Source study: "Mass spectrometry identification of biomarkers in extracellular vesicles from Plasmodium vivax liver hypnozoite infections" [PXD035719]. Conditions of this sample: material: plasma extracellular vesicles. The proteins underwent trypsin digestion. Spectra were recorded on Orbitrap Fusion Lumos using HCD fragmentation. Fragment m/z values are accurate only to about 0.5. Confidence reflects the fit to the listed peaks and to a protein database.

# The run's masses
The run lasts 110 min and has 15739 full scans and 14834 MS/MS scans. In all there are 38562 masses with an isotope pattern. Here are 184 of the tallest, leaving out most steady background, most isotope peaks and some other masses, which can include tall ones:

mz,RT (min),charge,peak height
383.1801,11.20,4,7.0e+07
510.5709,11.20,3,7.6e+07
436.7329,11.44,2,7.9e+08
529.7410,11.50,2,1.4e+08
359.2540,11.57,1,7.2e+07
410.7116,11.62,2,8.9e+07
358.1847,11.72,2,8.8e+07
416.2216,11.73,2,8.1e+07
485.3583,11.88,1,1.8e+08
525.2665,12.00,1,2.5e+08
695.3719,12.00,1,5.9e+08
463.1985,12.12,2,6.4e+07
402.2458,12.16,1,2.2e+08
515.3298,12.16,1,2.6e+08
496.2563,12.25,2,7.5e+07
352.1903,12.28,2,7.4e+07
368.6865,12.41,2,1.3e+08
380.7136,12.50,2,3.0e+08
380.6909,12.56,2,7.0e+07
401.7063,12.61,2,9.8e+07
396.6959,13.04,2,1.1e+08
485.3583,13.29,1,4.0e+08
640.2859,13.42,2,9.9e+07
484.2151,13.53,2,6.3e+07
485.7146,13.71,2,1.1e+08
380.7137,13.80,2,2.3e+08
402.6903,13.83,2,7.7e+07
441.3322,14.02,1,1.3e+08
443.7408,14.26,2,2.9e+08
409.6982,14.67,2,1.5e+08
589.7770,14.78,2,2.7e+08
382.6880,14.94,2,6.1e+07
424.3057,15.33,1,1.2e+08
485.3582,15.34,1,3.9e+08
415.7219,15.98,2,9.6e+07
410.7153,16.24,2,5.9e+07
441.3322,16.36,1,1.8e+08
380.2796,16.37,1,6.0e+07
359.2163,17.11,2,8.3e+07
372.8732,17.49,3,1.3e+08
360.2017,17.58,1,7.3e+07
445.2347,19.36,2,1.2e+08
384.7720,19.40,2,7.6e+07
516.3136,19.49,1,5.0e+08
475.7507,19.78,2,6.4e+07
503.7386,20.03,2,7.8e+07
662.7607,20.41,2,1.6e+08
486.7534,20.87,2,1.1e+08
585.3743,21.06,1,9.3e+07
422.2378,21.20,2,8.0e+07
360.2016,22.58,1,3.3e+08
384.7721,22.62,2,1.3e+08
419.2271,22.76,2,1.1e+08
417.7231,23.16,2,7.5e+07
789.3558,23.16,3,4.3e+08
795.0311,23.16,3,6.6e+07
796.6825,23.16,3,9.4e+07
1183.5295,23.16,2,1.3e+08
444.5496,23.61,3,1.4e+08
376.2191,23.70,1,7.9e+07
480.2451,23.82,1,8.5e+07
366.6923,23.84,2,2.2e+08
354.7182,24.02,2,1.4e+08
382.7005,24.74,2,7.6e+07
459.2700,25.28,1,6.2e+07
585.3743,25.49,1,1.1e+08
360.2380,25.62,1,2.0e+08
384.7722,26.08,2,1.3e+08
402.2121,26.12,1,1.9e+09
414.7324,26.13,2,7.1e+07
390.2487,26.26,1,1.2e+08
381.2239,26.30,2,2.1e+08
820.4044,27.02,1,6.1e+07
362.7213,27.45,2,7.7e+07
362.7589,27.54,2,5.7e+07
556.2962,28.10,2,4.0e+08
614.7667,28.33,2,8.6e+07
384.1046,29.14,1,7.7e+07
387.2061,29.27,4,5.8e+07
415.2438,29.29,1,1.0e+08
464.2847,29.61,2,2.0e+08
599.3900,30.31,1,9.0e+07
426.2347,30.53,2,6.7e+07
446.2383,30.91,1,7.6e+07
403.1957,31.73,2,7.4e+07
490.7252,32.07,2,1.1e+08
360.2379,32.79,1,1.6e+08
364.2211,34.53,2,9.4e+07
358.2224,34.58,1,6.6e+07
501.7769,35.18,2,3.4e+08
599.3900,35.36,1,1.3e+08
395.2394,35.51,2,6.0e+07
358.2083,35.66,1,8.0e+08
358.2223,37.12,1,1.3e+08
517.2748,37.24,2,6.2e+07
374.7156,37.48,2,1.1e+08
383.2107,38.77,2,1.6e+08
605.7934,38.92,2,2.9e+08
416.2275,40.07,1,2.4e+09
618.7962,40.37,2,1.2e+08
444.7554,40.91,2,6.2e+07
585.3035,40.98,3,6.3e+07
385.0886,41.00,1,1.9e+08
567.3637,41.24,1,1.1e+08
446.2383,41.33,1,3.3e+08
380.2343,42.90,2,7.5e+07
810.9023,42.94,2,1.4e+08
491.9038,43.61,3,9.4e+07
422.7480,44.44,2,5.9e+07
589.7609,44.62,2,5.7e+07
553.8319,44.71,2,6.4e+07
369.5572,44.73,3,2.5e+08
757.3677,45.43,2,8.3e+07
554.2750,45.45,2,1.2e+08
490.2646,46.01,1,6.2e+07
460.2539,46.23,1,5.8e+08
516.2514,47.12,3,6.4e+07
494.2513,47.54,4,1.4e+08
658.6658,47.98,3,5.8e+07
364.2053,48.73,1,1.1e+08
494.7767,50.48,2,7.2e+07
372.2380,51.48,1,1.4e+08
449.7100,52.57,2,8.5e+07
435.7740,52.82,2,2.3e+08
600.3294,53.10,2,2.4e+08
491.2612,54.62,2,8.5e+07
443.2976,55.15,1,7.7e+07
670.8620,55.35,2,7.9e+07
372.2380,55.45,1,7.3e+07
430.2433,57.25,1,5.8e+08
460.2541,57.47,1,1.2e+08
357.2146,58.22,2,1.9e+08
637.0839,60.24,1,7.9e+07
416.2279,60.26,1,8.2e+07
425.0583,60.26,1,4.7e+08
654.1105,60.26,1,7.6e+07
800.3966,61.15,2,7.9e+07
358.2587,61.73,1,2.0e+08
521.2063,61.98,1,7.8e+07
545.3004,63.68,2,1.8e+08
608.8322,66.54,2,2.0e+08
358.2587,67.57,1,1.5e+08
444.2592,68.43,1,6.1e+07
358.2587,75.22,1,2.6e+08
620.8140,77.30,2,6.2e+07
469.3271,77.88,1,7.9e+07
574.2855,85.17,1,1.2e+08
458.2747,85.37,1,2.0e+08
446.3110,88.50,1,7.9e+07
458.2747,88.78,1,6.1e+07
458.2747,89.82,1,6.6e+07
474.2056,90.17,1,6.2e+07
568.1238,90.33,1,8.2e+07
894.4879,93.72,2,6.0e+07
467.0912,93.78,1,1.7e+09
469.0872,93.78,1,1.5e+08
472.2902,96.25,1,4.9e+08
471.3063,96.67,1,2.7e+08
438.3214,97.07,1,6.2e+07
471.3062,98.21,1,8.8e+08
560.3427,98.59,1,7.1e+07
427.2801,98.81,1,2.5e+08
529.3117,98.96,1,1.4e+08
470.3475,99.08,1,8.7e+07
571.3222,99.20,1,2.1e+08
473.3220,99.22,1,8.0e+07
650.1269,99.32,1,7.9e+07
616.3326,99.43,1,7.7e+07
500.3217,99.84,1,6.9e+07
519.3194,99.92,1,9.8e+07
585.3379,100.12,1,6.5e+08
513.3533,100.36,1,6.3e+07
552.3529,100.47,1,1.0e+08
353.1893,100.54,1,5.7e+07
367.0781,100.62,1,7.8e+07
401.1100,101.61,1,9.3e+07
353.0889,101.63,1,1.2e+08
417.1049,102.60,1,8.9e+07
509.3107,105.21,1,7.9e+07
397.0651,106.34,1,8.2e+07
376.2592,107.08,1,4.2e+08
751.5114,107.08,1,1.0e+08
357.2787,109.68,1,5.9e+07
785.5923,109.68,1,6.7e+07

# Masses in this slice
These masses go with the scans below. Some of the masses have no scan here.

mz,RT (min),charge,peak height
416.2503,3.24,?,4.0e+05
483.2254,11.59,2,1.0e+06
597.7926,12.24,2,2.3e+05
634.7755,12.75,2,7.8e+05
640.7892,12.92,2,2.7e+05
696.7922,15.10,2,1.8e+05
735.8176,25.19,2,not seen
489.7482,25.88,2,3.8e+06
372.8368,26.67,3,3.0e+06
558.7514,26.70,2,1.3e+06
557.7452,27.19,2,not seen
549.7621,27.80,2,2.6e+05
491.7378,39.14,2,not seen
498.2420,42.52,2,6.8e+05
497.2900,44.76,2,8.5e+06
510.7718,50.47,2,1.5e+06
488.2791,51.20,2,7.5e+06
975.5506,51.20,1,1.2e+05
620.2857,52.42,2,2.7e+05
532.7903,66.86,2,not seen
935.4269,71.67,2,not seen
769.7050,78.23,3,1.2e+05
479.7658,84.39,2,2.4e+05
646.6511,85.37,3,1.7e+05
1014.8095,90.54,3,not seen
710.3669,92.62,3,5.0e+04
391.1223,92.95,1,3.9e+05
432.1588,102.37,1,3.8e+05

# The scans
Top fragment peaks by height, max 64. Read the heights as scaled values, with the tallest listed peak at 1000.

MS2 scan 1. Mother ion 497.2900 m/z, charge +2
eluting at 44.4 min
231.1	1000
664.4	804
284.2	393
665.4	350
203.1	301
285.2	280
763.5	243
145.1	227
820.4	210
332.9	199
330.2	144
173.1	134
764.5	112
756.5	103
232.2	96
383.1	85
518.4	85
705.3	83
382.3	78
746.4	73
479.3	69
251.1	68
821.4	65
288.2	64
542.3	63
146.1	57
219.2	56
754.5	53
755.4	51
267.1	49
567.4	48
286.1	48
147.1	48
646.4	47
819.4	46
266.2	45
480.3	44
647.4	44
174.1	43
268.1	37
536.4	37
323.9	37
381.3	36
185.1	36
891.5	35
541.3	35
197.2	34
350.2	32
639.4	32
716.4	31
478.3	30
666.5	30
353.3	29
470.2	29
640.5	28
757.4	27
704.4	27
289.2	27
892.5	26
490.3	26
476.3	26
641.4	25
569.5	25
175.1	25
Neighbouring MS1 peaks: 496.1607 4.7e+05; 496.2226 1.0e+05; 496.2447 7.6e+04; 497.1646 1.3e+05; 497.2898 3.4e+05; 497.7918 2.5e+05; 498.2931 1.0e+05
Proposed peptides:
  TEVPALVHK (secure)
Peaks accounted for: 147.1 (y1); 203.1 (a2); 231.1 (b2); 266.2 (y2-H2O); 267.1 (y2-NH3); 284.2 (y2); 330.2 (b3); 332.9 (y6++); 383.1 (y3); 470.2 (a5); 479.3 (y4-NH3); 567.4 (y5); 646.4 (y6-H2O); 664.4 (y6); 665.4 (y6 isotope); 746.4 (y7-NH3); 763.5 (y7); 764.5 (y7 isotope)

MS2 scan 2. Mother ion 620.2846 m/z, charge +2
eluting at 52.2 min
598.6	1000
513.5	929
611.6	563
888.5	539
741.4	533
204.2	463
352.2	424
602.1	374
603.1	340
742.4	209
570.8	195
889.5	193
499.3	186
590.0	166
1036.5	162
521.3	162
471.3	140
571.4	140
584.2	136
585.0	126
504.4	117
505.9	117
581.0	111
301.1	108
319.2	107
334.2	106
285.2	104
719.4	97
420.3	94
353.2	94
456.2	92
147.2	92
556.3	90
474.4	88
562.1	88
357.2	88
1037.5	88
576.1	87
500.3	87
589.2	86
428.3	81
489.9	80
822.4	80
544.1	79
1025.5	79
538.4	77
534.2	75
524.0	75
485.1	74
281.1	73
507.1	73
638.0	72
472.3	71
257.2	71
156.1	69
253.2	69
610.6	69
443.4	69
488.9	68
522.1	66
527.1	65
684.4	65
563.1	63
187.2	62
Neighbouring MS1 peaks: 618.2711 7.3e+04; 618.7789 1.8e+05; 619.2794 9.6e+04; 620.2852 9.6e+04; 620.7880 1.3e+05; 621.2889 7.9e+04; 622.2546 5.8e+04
Proposed peptides:
  VDHFGYTTDGK (secure)
Peaks accounted for: 147.2 (y1); 204.2 (y2); 319.2 (y3); 334.2 (b3-H2O); 352.2 (b3); 353.2 (b3 isotope); 420.3 (y4); 471.3 (a4); 499.3 (b4); 504.4 (y5-NH3 or y9-H2O++); 513.5 (y9++); 521.3 (y5); 522.1 (y5 isotope); 538.4 (b5-H2O); 556.3 (b5); 570.8 (y10++); 611.6 (precursor-H2O++); 684.4 (y6); 719.4 (b6); 741.4 (y7); 742.4 (y7 isotope); 888.5 (y8); 889.5 (y8 isotope); 1025.5 (y9); 1036.5 (b9); 1037.5 (b9 isotope)

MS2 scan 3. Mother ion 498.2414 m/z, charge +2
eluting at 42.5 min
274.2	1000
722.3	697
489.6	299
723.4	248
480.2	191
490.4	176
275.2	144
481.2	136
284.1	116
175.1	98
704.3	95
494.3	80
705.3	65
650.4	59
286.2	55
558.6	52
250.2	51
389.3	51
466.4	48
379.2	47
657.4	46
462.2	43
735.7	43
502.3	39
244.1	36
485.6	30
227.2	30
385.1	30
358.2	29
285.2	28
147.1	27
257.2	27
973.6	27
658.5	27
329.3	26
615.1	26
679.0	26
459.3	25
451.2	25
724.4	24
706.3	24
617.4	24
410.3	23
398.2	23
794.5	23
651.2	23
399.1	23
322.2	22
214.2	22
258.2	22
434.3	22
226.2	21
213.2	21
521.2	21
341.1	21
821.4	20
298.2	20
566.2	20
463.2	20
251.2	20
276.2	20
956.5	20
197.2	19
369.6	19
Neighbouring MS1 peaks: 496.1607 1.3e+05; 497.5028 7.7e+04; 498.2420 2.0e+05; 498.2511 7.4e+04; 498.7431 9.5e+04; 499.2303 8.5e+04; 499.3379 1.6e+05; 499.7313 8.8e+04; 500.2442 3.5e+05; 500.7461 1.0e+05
Proposed peptides:
  QIDDIDVR with a sodium ion in place of a proton (+21.982 Da) (unlocalised) (probable)
Peaks accounted for: 175.1 (y1); 214.2 (a2); 257.2 (y2-NH3); 274.2 (y2); 379.2 (b3); 389.3 (y3); 489.6 (precursor-H2O++); 494.3 (b4); 502.3 (y4); 617.4 (y5); 704.3 (b6-H2O); 722.3 (b6); 723.4 (b6 isotope); 821.4 (b7)

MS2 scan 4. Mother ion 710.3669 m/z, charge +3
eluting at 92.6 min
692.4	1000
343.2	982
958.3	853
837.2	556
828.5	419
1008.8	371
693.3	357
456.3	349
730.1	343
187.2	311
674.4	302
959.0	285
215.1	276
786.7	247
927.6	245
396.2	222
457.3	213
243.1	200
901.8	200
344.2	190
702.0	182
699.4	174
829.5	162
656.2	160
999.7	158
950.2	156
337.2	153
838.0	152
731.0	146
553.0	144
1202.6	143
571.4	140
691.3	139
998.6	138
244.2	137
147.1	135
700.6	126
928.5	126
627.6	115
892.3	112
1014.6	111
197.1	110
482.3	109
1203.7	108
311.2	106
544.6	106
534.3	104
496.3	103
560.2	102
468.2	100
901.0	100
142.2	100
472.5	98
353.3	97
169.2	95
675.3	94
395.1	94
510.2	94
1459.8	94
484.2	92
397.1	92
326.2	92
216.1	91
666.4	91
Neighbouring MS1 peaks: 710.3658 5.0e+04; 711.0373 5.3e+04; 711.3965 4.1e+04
Proposed peptides: unknown

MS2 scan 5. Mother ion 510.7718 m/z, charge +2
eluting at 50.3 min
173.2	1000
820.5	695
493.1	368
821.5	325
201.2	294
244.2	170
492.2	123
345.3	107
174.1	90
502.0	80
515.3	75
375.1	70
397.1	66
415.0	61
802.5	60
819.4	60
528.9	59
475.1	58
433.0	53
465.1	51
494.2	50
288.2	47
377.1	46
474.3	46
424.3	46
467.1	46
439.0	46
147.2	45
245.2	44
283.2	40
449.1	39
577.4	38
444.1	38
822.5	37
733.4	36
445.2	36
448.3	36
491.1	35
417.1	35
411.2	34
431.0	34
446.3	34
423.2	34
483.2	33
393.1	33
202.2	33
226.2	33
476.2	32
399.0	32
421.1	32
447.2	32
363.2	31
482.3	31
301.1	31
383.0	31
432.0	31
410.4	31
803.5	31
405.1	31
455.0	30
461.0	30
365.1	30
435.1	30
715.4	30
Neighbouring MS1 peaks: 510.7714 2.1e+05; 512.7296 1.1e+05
Proposed peptides:
  TVSW(+31.99)AVTPK (probable)
Peaks accounted for: 147.2 (y1); 173.2 (a2); 201.2 (b2); 226.2 (y2-H2O); 244.2 (y2); 288.2 (b3); 345.3 (y3); 502.0 (precursor-H2O++); 515.3 (y5); 577.4 (b5); 715.4 (y6-H2O); 733.4 (y6); 802.5 (y7-H2O); 820.5 (y7); 821.5 (y7 isotope)

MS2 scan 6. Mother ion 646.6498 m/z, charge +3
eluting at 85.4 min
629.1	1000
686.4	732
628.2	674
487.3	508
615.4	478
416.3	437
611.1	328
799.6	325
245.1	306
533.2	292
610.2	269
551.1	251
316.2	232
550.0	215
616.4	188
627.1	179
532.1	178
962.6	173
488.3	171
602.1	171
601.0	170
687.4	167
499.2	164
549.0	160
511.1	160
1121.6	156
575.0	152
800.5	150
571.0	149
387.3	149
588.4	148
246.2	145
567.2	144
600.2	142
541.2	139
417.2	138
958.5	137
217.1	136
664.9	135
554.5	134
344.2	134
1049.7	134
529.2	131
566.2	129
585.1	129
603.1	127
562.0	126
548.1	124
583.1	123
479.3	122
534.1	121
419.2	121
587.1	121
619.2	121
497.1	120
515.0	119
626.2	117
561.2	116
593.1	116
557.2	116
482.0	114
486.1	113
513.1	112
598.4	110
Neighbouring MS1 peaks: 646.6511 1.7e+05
Proposed peptides:
  DEAANGLM(+15.99)ASYLAQAGLAR (secure)
Peaks accounted for: 217.1 (a2); 245.1 (b2); 246.2 (y2); 316.2 (b3); 387.3 (b4); 416.3 (y4); 417.2 (y4 isotope); 482.0 (y9++); 487.3 (y5); 488.3 (y5 isotope); 561.2 (b11-H2O++ or y11++); 598.4 (y6-NH3); 615.4 (y6); 616.4 (y6 isotope); 627.1 (b12++); 686.4 (y7); 687.4 (y7 isotope); 799.6 (y8); 800.5 (y8 isotope); 958.5 (b10-H2O); 962.6 (y9); 1049.7 (y10)

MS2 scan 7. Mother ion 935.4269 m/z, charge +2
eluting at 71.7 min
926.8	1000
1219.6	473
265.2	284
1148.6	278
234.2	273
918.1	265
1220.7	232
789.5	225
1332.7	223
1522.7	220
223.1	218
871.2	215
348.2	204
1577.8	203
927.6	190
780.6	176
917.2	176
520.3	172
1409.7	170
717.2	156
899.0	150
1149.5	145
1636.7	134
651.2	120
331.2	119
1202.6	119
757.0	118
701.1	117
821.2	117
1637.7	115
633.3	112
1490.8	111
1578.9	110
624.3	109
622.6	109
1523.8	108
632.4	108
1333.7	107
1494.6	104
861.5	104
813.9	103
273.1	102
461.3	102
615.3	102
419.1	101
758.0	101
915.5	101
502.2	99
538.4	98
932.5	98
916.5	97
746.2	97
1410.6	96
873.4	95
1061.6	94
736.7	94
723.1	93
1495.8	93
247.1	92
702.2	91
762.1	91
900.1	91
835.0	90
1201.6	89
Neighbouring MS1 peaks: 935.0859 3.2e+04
Proposed peptides:
  EYSGTIASEANTYLNSK with a sodium ion in place of a proton (+21.982 Da); the site is not settled (probable)
Peaks accounted for: 234.2 (y2); 265.2 (a2); 331.2 (y3-NH3); 348.2 (y3); 461.3 (y4); 520.3 (b5-H2O); 538.4 (b5); 624.3 (y5); 633.3 (b6-H2O); 651.2 (b6); 789.5 (y15++); 871.2 (y16++); 926.8 (precursor-H2O++); 1061.6 (y9); 1148.6 (y10); 1149.5 (y10 isotope); 1202.6 (y11-NH3); 1219.6 (y11); 1220.7 (y11 isotope); 1332.7 (y12); 1333.7 (y12 isotope); 1409.7 (b13); 1410.6 (b13 isotope); 1490.8 (y14); 1522.7 (b14); 1523.8 (b14 isotope); 1577.8 (y15); 1578.9 (y15 isotope); 1636.7 (b15); 1637.7 (b15 isotope)

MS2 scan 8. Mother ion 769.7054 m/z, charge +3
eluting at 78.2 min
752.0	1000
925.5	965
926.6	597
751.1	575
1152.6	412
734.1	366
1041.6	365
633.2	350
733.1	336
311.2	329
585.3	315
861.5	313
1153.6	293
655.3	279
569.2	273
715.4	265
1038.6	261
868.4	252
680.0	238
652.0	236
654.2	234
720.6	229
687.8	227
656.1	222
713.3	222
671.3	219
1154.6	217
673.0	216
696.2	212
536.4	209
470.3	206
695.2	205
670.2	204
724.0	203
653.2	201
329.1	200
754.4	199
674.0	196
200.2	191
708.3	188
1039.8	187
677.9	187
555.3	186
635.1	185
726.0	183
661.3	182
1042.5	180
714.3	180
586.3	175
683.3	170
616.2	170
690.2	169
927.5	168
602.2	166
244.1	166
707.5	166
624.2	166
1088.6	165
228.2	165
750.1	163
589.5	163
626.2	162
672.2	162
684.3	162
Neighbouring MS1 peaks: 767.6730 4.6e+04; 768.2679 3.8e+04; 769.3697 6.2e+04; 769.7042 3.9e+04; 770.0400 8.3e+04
Proposed peptides:
  LSQPEDQDQINIGNAM(+15.99)FIEK selected as M+1 (secure)
Peaks accounted for: 311.2 (b3-H2O); 329.1 (b3); 536.4 (y4); 555.3 (b5); 633.2 (y11++); 635.1 (b11++); 670.2 (b6); 683.3 (y5); 754.4 (y6); 868.4 (y7); 925.5 (y8); 926.6 (y8 isotope); 1038.6 (y9); 1039.8 (y9 isotope); 1041.6 (b9); 1042.5 (b9 isotope); 1152.6 (y10); 1153.6 (y10 isotope)

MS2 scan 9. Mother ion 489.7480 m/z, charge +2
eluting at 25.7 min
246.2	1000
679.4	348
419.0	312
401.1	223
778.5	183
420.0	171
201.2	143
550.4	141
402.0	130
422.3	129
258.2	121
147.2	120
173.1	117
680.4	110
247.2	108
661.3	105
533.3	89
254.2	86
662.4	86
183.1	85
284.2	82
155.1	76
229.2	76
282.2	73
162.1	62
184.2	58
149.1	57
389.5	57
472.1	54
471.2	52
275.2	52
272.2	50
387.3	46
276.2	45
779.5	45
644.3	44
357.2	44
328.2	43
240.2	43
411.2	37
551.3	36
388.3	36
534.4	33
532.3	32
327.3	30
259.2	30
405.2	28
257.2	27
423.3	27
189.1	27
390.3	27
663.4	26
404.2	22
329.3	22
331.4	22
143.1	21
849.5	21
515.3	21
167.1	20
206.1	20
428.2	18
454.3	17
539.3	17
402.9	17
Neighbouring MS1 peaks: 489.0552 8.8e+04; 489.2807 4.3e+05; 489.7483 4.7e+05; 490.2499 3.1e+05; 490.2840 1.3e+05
Proposed peptides:
  EAVEQFQK (secure)
Peaks accounted for: 147.2 (y1); 173.1 (a2); 183.1 (b2-H2O); 201.2 (b2); 257.2 (y2-H2O); 258.2 (y2-NH3); 272.2 (a3); 275.2 (y2); 282.2 (b3-H2O); 404.2 (y3-H2O); 405.2 (y3-NH3); 411.2 (b4-H2O); 422.3 (y3); 423.3 (y3 isotope); 532.3 (y4-H2O); 533.3 (y4-NH3); 534.4 (y4-NH3 isotope); 539.3 (b5-H2O); 550.4 (y4); 551.3 (y4 isotope); 661.3 (y5-H2O); 679.4 (y5); 680.4 (y5 isotope); 778.5 (y6); 779.5 (y6 isotope); 849.5 (y7)

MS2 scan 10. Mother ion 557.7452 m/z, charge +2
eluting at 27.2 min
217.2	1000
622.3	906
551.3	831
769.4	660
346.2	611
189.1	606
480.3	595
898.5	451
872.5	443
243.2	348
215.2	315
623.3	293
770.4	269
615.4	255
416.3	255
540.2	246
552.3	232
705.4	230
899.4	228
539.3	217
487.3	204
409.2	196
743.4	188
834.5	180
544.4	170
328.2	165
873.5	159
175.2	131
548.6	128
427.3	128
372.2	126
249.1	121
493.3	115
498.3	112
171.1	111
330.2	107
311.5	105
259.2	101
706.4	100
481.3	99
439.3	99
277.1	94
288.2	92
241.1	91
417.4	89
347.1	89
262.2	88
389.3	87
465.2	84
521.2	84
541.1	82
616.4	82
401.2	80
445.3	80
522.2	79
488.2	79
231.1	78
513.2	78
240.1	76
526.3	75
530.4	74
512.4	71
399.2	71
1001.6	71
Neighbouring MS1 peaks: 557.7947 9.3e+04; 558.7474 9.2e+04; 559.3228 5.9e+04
Proposed peptides:
  SEEFAAAM(+15.99)SR (secure)
Peaks accounted for: 175.2 (y1); 189.1 (a2); 217.2 (b2); 262.2 (y2); 328.2 (b3-H2O); 346.2 (b3); 409.2 (y3); 465.2 (a4); 480.3 (y4); 481.3 (y4 isotope); 493.3 (b4); 551.3 (y5); 552.3 (y5 isotope); 622.3 (y6); 623.3 (y6 isotope); 769.4 (y7); 770.4 (y7 isotope); 898.5 (y8); 899.4 (y8 isotope)

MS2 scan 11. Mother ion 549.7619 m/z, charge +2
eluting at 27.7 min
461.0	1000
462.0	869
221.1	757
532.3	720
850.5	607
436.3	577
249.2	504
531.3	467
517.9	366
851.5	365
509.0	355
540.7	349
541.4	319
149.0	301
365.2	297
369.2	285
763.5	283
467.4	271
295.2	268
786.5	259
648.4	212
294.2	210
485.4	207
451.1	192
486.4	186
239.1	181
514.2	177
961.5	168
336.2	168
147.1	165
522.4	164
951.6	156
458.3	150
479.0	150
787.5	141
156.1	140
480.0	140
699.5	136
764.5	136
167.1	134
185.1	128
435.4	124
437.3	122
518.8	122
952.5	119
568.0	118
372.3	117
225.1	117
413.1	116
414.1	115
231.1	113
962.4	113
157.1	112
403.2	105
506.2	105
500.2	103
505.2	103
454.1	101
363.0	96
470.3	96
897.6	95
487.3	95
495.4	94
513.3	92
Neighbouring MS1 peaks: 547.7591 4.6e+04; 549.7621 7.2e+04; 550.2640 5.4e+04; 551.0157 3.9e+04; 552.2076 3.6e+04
Proposed peptides:
  M(+15.99)TSDVLAAM(+15.99)K (secure)
Peaks accounted for: 147.1 (y1); 221.1 (a2); 231.1 (b2-H2O); 249.2 (b2); 294.2 (y2); 336.2 (b3); 365.2 (y3); 436.3 (y4); 437.3 (y4 isotope); 451.1 (b4); 532.3 (b5-H2O or y5-NH3); 540.7 (precursor-H2O++); 648.4 (y6); 763.5 (y7); 764.5 (y7 isotope); 850.5 (y8); 851.5 (y8 isotope); 951.6 (y9)

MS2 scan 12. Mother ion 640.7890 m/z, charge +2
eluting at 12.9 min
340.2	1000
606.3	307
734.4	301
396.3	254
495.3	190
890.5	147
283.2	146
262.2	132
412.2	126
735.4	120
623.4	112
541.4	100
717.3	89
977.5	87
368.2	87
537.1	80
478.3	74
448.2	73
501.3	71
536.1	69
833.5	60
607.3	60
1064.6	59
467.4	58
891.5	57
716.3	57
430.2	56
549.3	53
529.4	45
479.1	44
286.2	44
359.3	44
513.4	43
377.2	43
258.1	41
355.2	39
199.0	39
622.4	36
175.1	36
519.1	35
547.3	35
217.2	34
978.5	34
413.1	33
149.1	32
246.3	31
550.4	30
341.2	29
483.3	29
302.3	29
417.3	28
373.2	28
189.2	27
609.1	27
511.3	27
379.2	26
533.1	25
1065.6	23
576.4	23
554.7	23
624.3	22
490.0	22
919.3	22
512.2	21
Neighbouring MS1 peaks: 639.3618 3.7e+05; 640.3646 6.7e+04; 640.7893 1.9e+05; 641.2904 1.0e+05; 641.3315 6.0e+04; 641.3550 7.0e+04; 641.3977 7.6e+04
Proposed peptides:
  ESSSGVQGTADSR (secure)
Peaks accounted for: 175.1 (y1); 189.2 (a2); 199.0 (b2-H2O); 217.2 (b2); 262.2 (y2); 286.2 (b3-H2O); 373.2 (b4-H2O); 377.2 (y3); 547.3 (b6); 549.3 (y5); 576.4 (y12++); 606.3 (y6); 607.3 (y6 isotope); 716.3 (y7-H2O); 717.3 (y7-NH3); 734.4 (y7); 735.4 (y7 isotope); 890.5 (y9); 891.5 (y9 isotope); 977.5 (y10); 978.5 (y10 isotope); 1064.6 (y11); 1065.6 (y11 isotope)

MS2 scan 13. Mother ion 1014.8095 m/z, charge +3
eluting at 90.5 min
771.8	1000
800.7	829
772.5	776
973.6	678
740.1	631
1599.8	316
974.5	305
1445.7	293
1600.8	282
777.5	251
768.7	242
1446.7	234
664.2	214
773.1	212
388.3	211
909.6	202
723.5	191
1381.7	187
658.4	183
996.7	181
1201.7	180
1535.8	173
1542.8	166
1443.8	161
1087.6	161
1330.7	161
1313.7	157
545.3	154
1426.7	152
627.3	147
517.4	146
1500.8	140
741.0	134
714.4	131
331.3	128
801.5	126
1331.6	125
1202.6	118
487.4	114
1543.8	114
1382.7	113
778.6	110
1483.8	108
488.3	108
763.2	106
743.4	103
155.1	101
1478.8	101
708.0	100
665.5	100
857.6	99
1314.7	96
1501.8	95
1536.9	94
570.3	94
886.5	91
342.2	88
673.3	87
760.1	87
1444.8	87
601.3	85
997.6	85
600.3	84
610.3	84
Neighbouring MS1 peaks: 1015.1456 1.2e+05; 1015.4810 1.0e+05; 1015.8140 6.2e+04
Proposed peptides:
  GPQFDLIDESNNIGPPM(+15.99)NNPVLM(+15.99)EGPSK (secure)
Peaks accounted for: 155.1 (b2); 331.3 (y3); 388.3 (y4); 487.4 (y9++); 517.4 (y5); 545.3 (b5); 658.4 (b6); 664.2 (y6); 723.5 (y13++); 771.8 (y14++); 777.5 (y7); 778.6 (y7 isotope); 800.7 (y15++); 886.5 (b8); 973.6 (y9); 974.5 (y9 isotope); 1087.6 (y10); 1201.7 (y11); 1202.6 (y11 isotope); 1313.7 (b12-NH3); 1314.7 (b12-NH3 isotope); 1330.7 (b12); 1426.7 (b13-NH3); 1443.8 (b13); 1445.7 (y13); 1446.7 (y13 isotope); 1483.8 (b14-NH3); 1500.8 (b14); 1501.8 (b14 isotope); 1542.8 (y14); 1543.8 (y14 isotope); 1599.8 (y15); 1600.8 (y15 isotope)

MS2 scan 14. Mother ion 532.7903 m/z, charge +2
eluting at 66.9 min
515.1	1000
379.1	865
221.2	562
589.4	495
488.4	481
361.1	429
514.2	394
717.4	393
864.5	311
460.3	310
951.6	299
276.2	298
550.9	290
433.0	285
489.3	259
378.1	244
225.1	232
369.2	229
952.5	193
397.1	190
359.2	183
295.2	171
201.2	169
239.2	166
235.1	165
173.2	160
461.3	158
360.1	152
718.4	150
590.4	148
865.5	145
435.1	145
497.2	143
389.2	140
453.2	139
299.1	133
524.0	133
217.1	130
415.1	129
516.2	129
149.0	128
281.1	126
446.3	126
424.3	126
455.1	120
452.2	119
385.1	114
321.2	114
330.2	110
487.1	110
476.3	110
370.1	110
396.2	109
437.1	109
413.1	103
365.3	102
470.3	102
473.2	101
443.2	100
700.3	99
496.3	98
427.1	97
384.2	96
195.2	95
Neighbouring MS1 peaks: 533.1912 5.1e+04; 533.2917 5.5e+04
Proposed peptides:
  LSFQEALRT (secure)
Peaks accounted for: 173.2 (a2); 201.2 (b2); 276.2 (y2); 330.2 (b3-H2O); 359.2 (y6++); 389.2 (y3); 460.3 (y4); 476.3 (b4); 524.0 (precursor-H2O++); 589.4 (y5); 590.4 (y5 isotope); 717.4 (y6); 718.4 (y6 isotope); 864.5 (y7); 865.5 (y7 isotope); 951.6 (y8); 952.5 (y8 isotope)

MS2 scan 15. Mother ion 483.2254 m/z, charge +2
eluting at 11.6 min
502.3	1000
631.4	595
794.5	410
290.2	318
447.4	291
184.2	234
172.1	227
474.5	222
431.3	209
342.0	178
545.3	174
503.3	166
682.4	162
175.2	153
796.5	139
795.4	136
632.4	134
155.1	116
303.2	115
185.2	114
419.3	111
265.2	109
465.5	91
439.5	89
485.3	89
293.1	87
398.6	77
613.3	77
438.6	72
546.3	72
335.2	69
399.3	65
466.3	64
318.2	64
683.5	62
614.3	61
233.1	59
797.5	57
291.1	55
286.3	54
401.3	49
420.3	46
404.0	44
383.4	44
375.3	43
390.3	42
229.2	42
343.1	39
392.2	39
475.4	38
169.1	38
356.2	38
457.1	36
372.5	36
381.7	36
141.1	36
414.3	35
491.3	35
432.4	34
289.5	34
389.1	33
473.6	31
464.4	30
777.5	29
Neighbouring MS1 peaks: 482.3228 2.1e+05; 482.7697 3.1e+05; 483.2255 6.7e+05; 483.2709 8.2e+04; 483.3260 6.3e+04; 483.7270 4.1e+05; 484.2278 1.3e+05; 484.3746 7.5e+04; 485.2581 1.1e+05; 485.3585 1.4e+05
Proposed peptides:
  GNYEAQQR (secure)
Peaks accounted for: 155.1 (b2-NH3); 172.1 (b2); 175.2 (y1); 286.3 (y2-NH3); 303.2 (y2); 318.2 (b3-NH3); 335.2 (b3); 414.3 (y3-NH3); 431.3 (y3); 432.4 (y3 isotope); 464.4 (b4); 474.5 (precursor-H2O++); 485.3 (y4-NH3); 502.3 (y4); 503.3 (y4 isotope); 613.3 (y5-H2O); 631.4 (y5); 632.4 (y5 isotope); 794.5 (y6); 795.4 (y6 isotope)

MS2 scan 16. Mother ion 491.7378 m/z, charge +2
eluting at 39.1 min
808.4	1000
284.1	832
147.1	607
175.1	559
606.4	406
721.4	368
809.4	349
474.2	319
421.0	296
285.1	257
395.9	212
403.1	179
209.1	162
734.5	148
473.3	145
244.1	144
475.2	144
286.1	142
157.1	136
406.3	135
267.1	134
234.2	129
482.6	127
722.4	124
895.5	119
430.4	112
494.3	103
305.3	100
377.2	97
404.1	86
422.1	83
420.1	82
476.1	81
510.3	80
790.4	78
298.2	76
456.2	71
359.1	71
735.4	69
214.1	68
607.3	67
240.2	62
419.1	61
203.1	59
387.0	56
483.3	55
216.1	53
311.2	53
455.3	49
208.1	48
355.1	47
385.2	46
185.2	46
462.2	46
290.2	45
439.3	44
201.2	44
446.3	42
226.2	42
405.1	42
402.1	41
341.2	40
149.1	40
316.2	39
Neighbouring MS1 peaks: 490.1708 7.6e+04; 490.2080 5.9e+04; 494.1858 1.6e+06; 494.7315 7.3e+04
Proposed peptides:
  SSSDLSTASK (secure)
Peaks accounted for: 147.1 (y1 or a2); 157.1 (b2-H2O); 175.1 (b2); 216.1 (y2-H2O); 234.2 (y2 or a3); 244.1 (b3-H2O); 305.3 (y3); 359.1 (b4-H2O); 377.2 (b4); 395.9 (y8-H2O++); 406.3 (y4); 462.2 (a5); 482.6 (precursor-H2O++); 606.4 (y6); 607.3 (y6 isotope); 721.4 (y7); 722.4 (y7 isotope); 790.4 (y8-H2O); 808.4 (y8); 809.4 (y8 isotope); 895.5 (y9)

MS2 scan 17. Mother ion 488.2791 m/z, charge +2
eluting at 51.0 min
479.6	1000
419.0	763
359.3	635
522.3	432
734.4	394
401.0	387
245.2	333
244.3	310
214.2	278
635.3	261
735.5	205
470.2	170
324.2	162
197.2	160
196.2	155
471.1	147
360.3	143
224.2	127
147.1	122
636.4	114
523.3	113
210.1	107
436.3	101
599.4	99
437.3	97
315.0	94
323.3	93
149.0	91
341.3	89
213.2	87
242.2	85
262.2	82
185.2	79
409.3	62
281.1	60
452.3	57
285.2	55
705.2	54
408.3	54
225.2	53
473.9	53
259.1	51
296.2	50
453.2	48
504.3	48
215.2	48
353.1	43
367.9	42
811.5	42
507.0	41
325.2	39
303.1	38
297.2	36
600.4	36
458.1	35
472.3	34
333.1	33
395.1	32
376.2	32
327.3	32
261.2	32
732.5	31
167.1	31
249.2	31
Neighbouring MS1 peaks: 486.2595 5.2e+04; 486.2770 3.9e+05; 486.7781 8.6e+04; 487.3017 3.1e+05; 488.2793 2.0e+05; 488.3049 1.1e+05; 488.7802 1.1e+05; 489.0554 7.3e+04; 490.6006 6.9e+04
Proposed peptides:
  QIVLYPDK (secure)
Peaks accounted for: 147.1 (y1); 214.2 (a2); 224.2 (b2-H2O); 242.2 (b2); 262.2 (y2); 323.3 (b3-H2O); 324.2 (b3-NH3); 341.3 (b3); 359.3 (y3); 360.3 (y3 isotope); 436.3 (b4-H2O); 479.6 (precursor-H2O++); 504.3 (y4-H2O); 522.3 (y4); 523.3 (y4 isotope); 599.4 (b5-H2O); 635.3 (y5); 636.4 (y5 isotope); 734.4 (y6); 735.5 (y6 isotope); 811.5 (b7-H2O)

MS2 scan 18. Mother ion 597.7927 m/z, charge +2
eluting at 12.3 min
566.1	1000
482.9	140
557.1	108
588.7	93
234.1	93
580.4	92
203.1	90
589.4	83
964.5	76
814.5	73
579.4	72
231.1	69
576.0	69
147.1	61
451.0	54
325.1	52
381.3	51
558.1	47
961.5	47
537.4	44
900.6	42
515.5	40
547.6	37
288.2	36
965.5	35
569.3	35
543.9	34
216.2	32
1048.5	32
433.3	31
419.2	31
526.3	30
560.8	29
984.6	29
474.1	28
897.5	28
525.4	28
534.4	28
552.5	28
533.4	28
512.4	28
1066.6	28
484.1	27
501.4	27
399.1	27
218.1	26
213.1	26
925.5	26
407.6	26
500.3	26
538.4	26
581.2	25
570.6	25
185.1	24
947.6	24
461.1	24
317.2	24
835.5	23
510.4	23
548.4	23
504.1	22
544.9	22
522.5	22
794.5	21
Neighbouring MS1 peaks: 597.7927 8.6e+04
Proposed peptides:
  TEGLRQEM(+15.99)SK (secure)
Peaks accounted for: 147.1 (y1); 203.1 (a2); 213.1 (b2-H2O); 216.2 (y2-H2O); 231.1 (b2); 234.1 (y2); 288.2 (b3); 381.3 (y3); 482.9 (y8++); 510.4 (y4); 588.7 (precursor-H2O++); 794.5 (y6); 814.5 (b7); 947.6 (y8-NH3); 961.5 (b8); 964.5 (y8); 965.5 (y8 isotope); 1048.5 (b9)

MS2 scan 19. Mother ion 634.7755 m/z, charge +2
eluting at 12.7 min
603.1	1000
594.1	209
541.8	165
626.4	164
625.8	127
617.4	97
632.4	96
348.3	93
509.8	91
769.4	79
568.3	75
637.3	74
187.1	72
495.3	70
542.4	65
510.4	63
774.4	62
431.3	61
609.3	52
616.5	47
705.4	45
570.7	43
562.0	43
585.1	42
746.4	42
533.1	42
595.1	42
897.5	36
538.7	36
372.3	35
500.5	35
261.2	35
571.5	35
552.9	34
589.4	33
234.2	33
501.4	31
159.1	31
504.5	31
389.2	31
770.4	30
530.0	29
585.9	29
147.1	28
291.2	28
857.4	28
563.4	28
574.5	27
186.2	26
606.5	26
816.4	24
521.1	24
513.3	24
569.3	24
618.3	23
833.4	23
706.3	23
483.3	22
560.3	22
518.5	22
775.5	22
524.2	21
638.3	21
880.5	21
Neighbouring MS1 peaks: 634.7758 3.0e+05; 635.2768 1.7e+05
Proposed peptides:
  GEGQQHHM(+15.99)GGSK (secure)
Peaks accounted for: 147.1 (y1); 159.1 (a2); 187.1 (b2); 234.2 (y2); 291.2 (y3); 348.3 (y4); 372.3 (b4); 483.3 (b5-NH3); 495.3 (y5); 541.8 (y10++); 609.3 (a6); 625.8 (precursor-H2O++); 632.4 (y6); 637.3 (b6); 638.3 (b6 isotope); 746.4 (a7); 769.4 (y7); 770.4 (y7 isotope); 774.4 (b7); 775.5 (b7 isotope); 880.5 (y8-NH3); 897.5 (y8)

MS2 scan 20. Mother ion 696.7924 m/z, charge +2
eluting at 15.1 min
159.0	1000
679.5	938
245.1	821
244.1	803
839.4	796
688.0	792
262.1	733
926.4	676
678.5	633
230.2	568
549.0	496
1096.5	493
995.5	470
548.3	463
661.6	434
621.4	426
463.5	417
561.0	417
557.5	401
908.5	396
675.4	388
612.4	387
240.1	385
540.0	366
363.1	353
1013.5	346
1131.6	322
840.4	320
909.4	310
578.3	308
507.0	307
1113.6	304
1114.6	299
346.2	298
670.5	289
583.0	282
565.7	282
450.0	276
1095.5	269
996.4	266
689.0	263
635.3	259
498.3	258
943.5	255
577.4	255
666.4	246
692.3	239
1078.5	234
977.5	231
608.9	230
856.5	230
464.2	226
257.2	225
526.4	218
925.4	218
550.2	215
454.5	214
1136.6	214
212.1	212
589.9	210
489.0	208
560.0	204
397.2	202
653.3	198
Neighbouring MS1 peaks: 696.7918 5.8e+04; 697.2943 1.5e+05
Proposed peptides:
  QQNSHGGFSSTQD (probable)
Peaks accounted for: 240.1 (b2-NH3); 257.2 (b2); 262.1 (y2); 363.1 (y3); 450.0 (y4); 577.4 (b5-H2O); 578.3 (b5-NH3); 635.3 (b6-NH3); 666.4 (y6-H2O); 688.0 (precursor-H2O++); 692.3 (b7-NH3); 856.5 (b8); 925.4 (b9-H2O); 943.5 (b9); 1131.6 (b11); 1136.6 (y11)

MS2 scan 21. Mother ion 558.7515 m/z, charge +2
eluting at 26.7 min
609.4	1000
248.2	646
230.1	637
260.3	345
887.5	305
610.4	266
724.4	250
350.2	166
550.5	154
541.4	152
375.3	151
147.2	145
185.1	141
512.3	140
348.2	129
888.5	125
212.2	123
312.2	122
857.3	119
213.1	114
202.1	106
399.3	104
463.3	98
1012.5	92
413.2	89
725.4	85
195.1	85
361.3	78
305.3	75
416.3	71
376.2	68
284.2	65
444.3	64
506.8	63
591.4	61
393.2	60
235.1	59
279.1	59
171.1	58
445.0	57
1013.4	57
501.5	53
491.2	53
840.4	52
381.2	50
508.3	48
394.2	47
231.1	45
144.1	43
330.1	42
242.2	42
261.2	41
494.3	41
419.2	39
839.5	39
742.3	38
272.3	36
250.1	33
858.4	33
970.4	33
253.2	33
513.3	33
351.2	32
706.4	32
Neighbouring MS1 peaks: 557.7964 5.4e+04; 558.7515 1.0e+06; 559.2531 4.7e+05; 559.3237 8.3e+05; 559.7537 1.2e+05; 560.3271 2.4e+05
Proposed peptides:
  DNYDPHDLK (secure)
Peaks accounted for: 147.2 (y1); 202.1 (a2); 212.2 (b2-H2O); 230.1 (b2); 242.2 (y2-H2O); 260.3 (y2); 305.3 (y5++); 375.3 (y3); 393.2 (b3); 444.3 (y7++); 491.2 (b4-NH3); 494.3 (y4-H2O); 508.3 (b4); 512.3 (y4); 513.3 (y4 isotope); 591.4 (y5-H2O); 609.4 (y5); 610.4 (y5 isotope); 706.4 (y6-H2O); 724.4 (y6); 725.4 (y6 isotope); 742.3 (b6); 839.5 (b7-H2O); 840.4 (b7-NH3); 857.3 (b7); 858.4 (b7 isotope); 887.5 (y7); 888.5 (y7 isotope); 970.4 (b8)

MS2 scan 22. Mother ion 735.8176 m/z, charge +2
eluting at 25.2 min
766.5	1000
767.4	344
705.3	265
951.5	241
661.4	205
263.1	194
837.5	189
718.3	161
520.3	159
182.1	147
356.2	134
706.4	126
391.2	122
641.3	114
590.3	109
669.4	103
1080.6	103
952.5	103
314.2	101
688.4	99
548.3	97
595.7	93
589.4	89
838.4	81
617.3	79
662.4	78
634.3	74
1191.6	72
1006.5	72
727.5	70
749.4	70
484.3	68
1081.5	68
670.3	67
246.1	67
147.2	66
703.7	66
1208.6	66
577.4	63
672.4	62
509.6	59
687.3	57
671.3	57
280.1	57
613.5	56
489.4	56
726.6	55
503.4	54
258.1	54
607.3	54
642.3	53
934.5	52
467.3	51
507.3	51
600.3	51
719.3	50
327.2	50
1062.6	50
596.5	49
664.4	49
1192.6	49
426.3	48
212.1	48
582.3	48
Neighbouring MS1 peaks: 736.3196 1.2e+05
Proposed peptides:
  DM(+15.99)QENAPGQQHLS (secure)
Peaks accounted for: 246.1 (b2-NH3); 263.1 (b2); 356.2 (y3); 391.2 (b3); 484.3 (y4); 520.3 (b4); 617.3 (b5-NH3); 634.3 (b5); 669.4 (y6); 687.3 (b6-H2O); 688.4 (b6-NH3); 705.3 (b6); 706.4 (b6 isotope); 749.4 (y7-NH3); 766.5 (y7); 767.4 (y7 isotope); 837.5 (y8); 838.4 (y8 isotope); 934.5 (y9-NH3); 951.5 (y9); 952.5 (y9 isotope); 1062.6 (y10-H2O); 1080.6 (y10); 1081.5 (y10 isotope); 1191.6 (y11-NH3); 1192.6 (y11-NH3 isotope); 1208.6 (y11)

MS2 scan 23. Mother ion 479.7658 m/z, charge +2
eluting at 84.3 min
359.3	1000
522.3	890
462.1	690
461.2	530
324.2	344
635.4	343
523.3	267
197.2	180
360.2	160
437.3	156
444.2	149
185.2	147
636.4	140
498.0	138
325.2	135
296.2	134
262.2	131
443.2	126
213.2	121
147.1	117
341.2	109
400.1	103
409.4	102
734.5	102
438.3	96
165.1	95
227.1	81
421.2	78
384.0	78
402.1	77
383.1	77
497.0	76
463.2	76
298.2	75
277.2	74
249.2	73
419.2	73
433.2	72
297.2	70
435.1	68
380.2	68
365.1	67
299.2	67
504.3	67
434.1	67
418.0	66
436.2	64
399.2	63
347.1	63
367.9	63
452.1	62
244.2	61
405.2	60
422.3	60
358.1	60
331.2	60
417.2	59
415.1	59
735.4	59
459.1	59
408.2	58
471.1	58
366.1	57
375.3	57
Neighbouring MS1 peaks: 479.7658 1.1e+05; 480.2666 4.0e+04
Against scan 17, this peptide measures about 17.03 Da lighter. Shared peaks include that scan's y1, y2, y3, y4, y5 and y6. Shifted by that mass: that scan's b3 to 324.2.
Proposed peptides:
  (-17.03)-QIVLYPDK (secure)
Peaks accounted for: 147.1 (y1); 197.2 (a2); 244.2 (y2-H2O); 262.2 (y2); 296.2 (a3); 324.2 (b3); 341.2 (y3-H2O); 359.3 (y3); 360.2 (y3 isotope); 409.4 (a4); 437.3 (b4); 504.3 (y4-H2O); 522.3 (y4); 523.3 (y4 isotope); 635.4 (y5); 636.4 (y5 isotope); 734.5 (y6); 735.4 (y6 isotope)

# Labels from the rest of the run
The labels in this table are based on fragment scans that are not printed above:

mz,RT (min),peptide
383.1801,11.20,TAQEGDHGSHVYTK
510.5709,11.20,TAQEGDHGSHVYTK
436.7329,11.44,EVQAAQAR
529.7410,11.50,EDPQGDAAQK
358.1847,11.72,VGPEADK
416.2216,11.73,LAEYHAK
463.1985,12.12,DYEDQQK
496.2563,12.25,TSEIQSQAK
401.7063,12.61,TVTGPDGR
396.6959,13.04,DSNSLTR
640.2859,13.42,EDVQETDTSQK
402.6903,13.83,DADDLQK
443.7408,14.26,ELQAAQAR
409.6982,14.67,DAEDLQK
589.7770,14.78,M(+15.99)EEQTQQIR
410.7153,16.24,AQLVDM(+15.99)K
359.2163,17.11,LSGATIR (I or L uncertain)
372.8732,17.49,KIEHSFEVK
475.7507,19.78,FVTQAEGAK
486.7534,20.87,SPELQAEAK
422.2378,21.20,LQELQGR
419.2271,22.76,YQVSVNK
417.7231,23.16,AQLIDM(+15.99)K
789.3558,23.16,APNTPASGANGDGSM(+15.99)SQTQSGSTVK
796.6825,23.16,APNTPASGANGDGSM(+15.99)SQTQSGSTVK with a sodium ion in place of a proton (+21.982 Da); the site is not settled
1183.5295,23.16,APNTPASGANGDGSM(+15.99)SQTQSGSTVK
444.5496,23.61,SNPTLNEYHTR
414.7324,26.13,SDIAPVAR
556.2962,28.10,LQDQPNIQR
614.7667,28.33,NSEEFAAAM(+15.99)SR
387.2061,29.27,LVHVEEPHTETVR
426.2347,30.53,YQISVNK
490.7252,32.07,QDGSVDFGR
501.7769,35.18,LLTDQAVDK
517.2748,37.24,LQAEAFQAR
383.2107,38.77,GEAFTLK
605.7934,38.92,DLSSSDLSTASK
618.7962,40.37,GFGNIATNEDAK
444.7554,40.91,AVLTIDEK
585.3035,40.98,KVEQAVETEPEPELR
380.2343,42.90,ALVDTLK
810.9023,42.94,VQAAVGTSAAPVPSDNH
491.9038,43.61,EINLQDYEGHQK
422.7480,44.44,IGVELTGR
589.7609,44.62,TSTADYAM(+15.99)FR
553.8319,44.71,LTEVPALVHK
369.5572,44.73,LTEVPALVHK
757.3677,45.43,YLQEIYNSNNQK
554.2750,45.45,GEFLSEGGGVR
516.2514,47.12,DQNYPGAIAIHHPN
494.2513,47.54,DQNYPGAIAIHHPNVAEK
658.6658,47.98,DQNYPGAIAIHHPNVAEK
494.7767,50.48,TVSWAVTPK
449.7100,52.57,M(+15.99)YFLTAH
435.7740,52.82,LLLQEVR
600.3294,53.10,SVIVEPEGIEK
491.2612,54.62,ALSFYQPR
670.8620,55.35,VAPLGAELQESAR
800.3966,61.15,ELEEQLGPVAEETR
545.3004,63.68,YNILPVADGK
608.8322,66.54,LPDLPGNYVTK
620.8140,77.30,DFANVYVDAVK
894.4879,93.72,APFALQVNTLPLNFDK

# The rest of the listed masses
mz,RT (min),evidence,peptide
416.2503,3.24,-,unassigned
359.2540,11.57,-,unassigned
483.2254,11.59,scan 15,GNYEAQQR
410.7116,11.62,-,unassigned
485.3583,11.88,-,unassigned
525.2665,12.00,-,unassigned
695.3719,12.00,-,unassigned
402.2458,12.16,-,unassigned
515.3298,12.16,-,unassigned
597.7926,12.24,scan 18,TEGLRQEM(+15.99)SK
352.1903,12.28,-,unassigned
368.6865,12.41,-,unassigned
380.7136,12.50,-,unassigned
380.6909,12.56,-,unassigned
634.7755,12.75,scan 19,GEGQQHHM(+15.99)GGSK
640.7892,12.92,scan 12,ESSSGVQGTADSR
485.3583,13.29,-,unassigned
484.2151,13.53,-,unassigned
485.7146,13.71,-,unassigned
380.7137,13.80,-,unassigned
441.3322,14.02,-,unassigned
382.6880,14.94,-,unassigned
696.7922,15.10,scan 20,QQNSHGGFSSTQD
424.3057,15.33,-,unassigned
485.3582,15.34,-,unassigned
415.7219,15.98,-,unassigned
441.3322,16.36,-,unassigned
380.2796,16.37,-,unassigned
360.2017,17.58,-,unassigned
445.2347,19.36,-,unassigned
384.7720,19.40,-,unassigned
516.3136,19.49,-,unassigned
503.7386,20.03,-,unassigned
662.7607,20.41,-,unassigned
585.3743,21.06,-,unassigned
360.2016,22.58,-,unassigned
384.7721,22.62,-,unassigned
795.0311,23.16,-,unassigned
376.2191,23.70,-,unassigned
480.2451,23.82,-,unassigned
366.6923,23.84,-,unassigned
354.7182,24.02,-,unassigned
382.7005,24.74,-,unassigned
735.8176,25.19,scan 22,DM(+15.99)QENAPGQQHLS
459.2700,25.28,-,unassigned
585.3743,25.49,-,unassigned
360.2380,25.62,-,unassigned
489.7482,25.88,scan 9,EAVEQFQK
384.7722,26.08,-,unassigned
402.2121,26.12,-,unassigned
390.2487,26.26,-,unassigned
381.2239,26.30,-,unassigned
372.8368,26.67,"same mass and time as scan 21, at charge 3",DNYDPHDLK
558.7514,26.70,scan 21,DNYDPHDLK
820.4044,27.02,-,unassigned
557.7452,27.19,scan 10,SEEFAAAM(+15.99)SR
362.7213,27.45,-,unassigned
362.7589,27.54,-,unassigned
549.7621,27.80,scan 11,M(+15.99)TSDVLAAM(+15.99)K
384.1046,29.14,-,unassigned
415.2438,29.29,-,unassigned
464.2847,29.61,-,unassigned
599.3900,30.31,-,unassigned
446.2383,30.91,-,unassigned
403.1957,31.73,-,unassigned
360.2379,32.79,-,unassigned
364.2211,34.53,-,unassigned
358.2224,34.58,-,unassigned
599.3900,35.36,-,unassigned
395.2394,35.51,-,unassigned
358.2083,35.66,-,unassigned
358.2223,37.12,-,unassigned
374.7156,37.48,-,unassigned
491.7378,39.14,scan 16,SSSDLSTASK
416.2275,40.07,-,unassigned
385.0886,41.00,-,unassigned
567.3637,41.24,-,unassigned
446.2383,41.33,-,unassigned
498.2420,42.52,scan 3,"QIDDIDVR and a sodium ion in place of a proton (+21.982 Da), position not fixed by the fragments"
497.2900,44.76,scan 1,TEVPALVHK
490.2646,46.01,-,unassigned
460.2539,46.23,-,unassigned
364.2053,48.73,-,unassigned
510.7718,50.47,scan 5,TVSW(+31.99)AVTPK
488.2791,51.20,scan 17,QIVLYPDK
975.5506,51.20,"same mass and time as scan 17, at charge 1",QIVLYPDK
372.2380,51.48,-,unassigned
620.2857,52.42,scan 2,VDHFGYTTDGK
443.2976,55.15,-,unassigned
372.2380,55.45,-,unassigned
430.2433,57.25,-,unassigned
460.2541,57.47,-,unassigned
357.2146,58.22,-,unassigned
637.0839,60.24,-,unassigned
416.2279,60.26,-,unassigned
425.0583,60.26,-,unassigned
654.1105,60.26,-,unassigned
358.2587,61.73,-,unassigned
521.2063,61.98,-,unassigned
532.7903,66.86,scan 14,LSFQEALRT
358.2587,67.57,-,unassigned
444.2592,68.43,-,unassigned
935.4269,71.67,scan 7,EYSGTIASEANTYLNSK + a sodium ion in place of a proton (+21.982 Da) (site open)
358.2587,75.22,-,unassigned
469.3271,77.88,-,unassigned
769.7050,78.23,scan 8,LSQPEDQDQINIGNAM(+15.99)FIEK selected as M+1
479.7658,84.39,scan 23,(-17.03)-QIVLYPDK
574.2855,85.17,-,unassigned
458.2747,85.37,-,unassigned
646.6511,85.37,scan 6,DEAANGLM(+15.99)ASYLAQAGLAR
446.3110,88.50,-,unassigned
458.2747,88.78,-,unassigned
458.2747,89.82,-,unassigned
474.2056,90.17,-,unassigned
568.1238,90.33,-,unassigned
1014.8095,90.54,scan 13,GPQFDLIDESNNIGPPM(+15.99)NNPVLM(+15.99)EGPSK
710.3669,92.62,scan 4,unassigned
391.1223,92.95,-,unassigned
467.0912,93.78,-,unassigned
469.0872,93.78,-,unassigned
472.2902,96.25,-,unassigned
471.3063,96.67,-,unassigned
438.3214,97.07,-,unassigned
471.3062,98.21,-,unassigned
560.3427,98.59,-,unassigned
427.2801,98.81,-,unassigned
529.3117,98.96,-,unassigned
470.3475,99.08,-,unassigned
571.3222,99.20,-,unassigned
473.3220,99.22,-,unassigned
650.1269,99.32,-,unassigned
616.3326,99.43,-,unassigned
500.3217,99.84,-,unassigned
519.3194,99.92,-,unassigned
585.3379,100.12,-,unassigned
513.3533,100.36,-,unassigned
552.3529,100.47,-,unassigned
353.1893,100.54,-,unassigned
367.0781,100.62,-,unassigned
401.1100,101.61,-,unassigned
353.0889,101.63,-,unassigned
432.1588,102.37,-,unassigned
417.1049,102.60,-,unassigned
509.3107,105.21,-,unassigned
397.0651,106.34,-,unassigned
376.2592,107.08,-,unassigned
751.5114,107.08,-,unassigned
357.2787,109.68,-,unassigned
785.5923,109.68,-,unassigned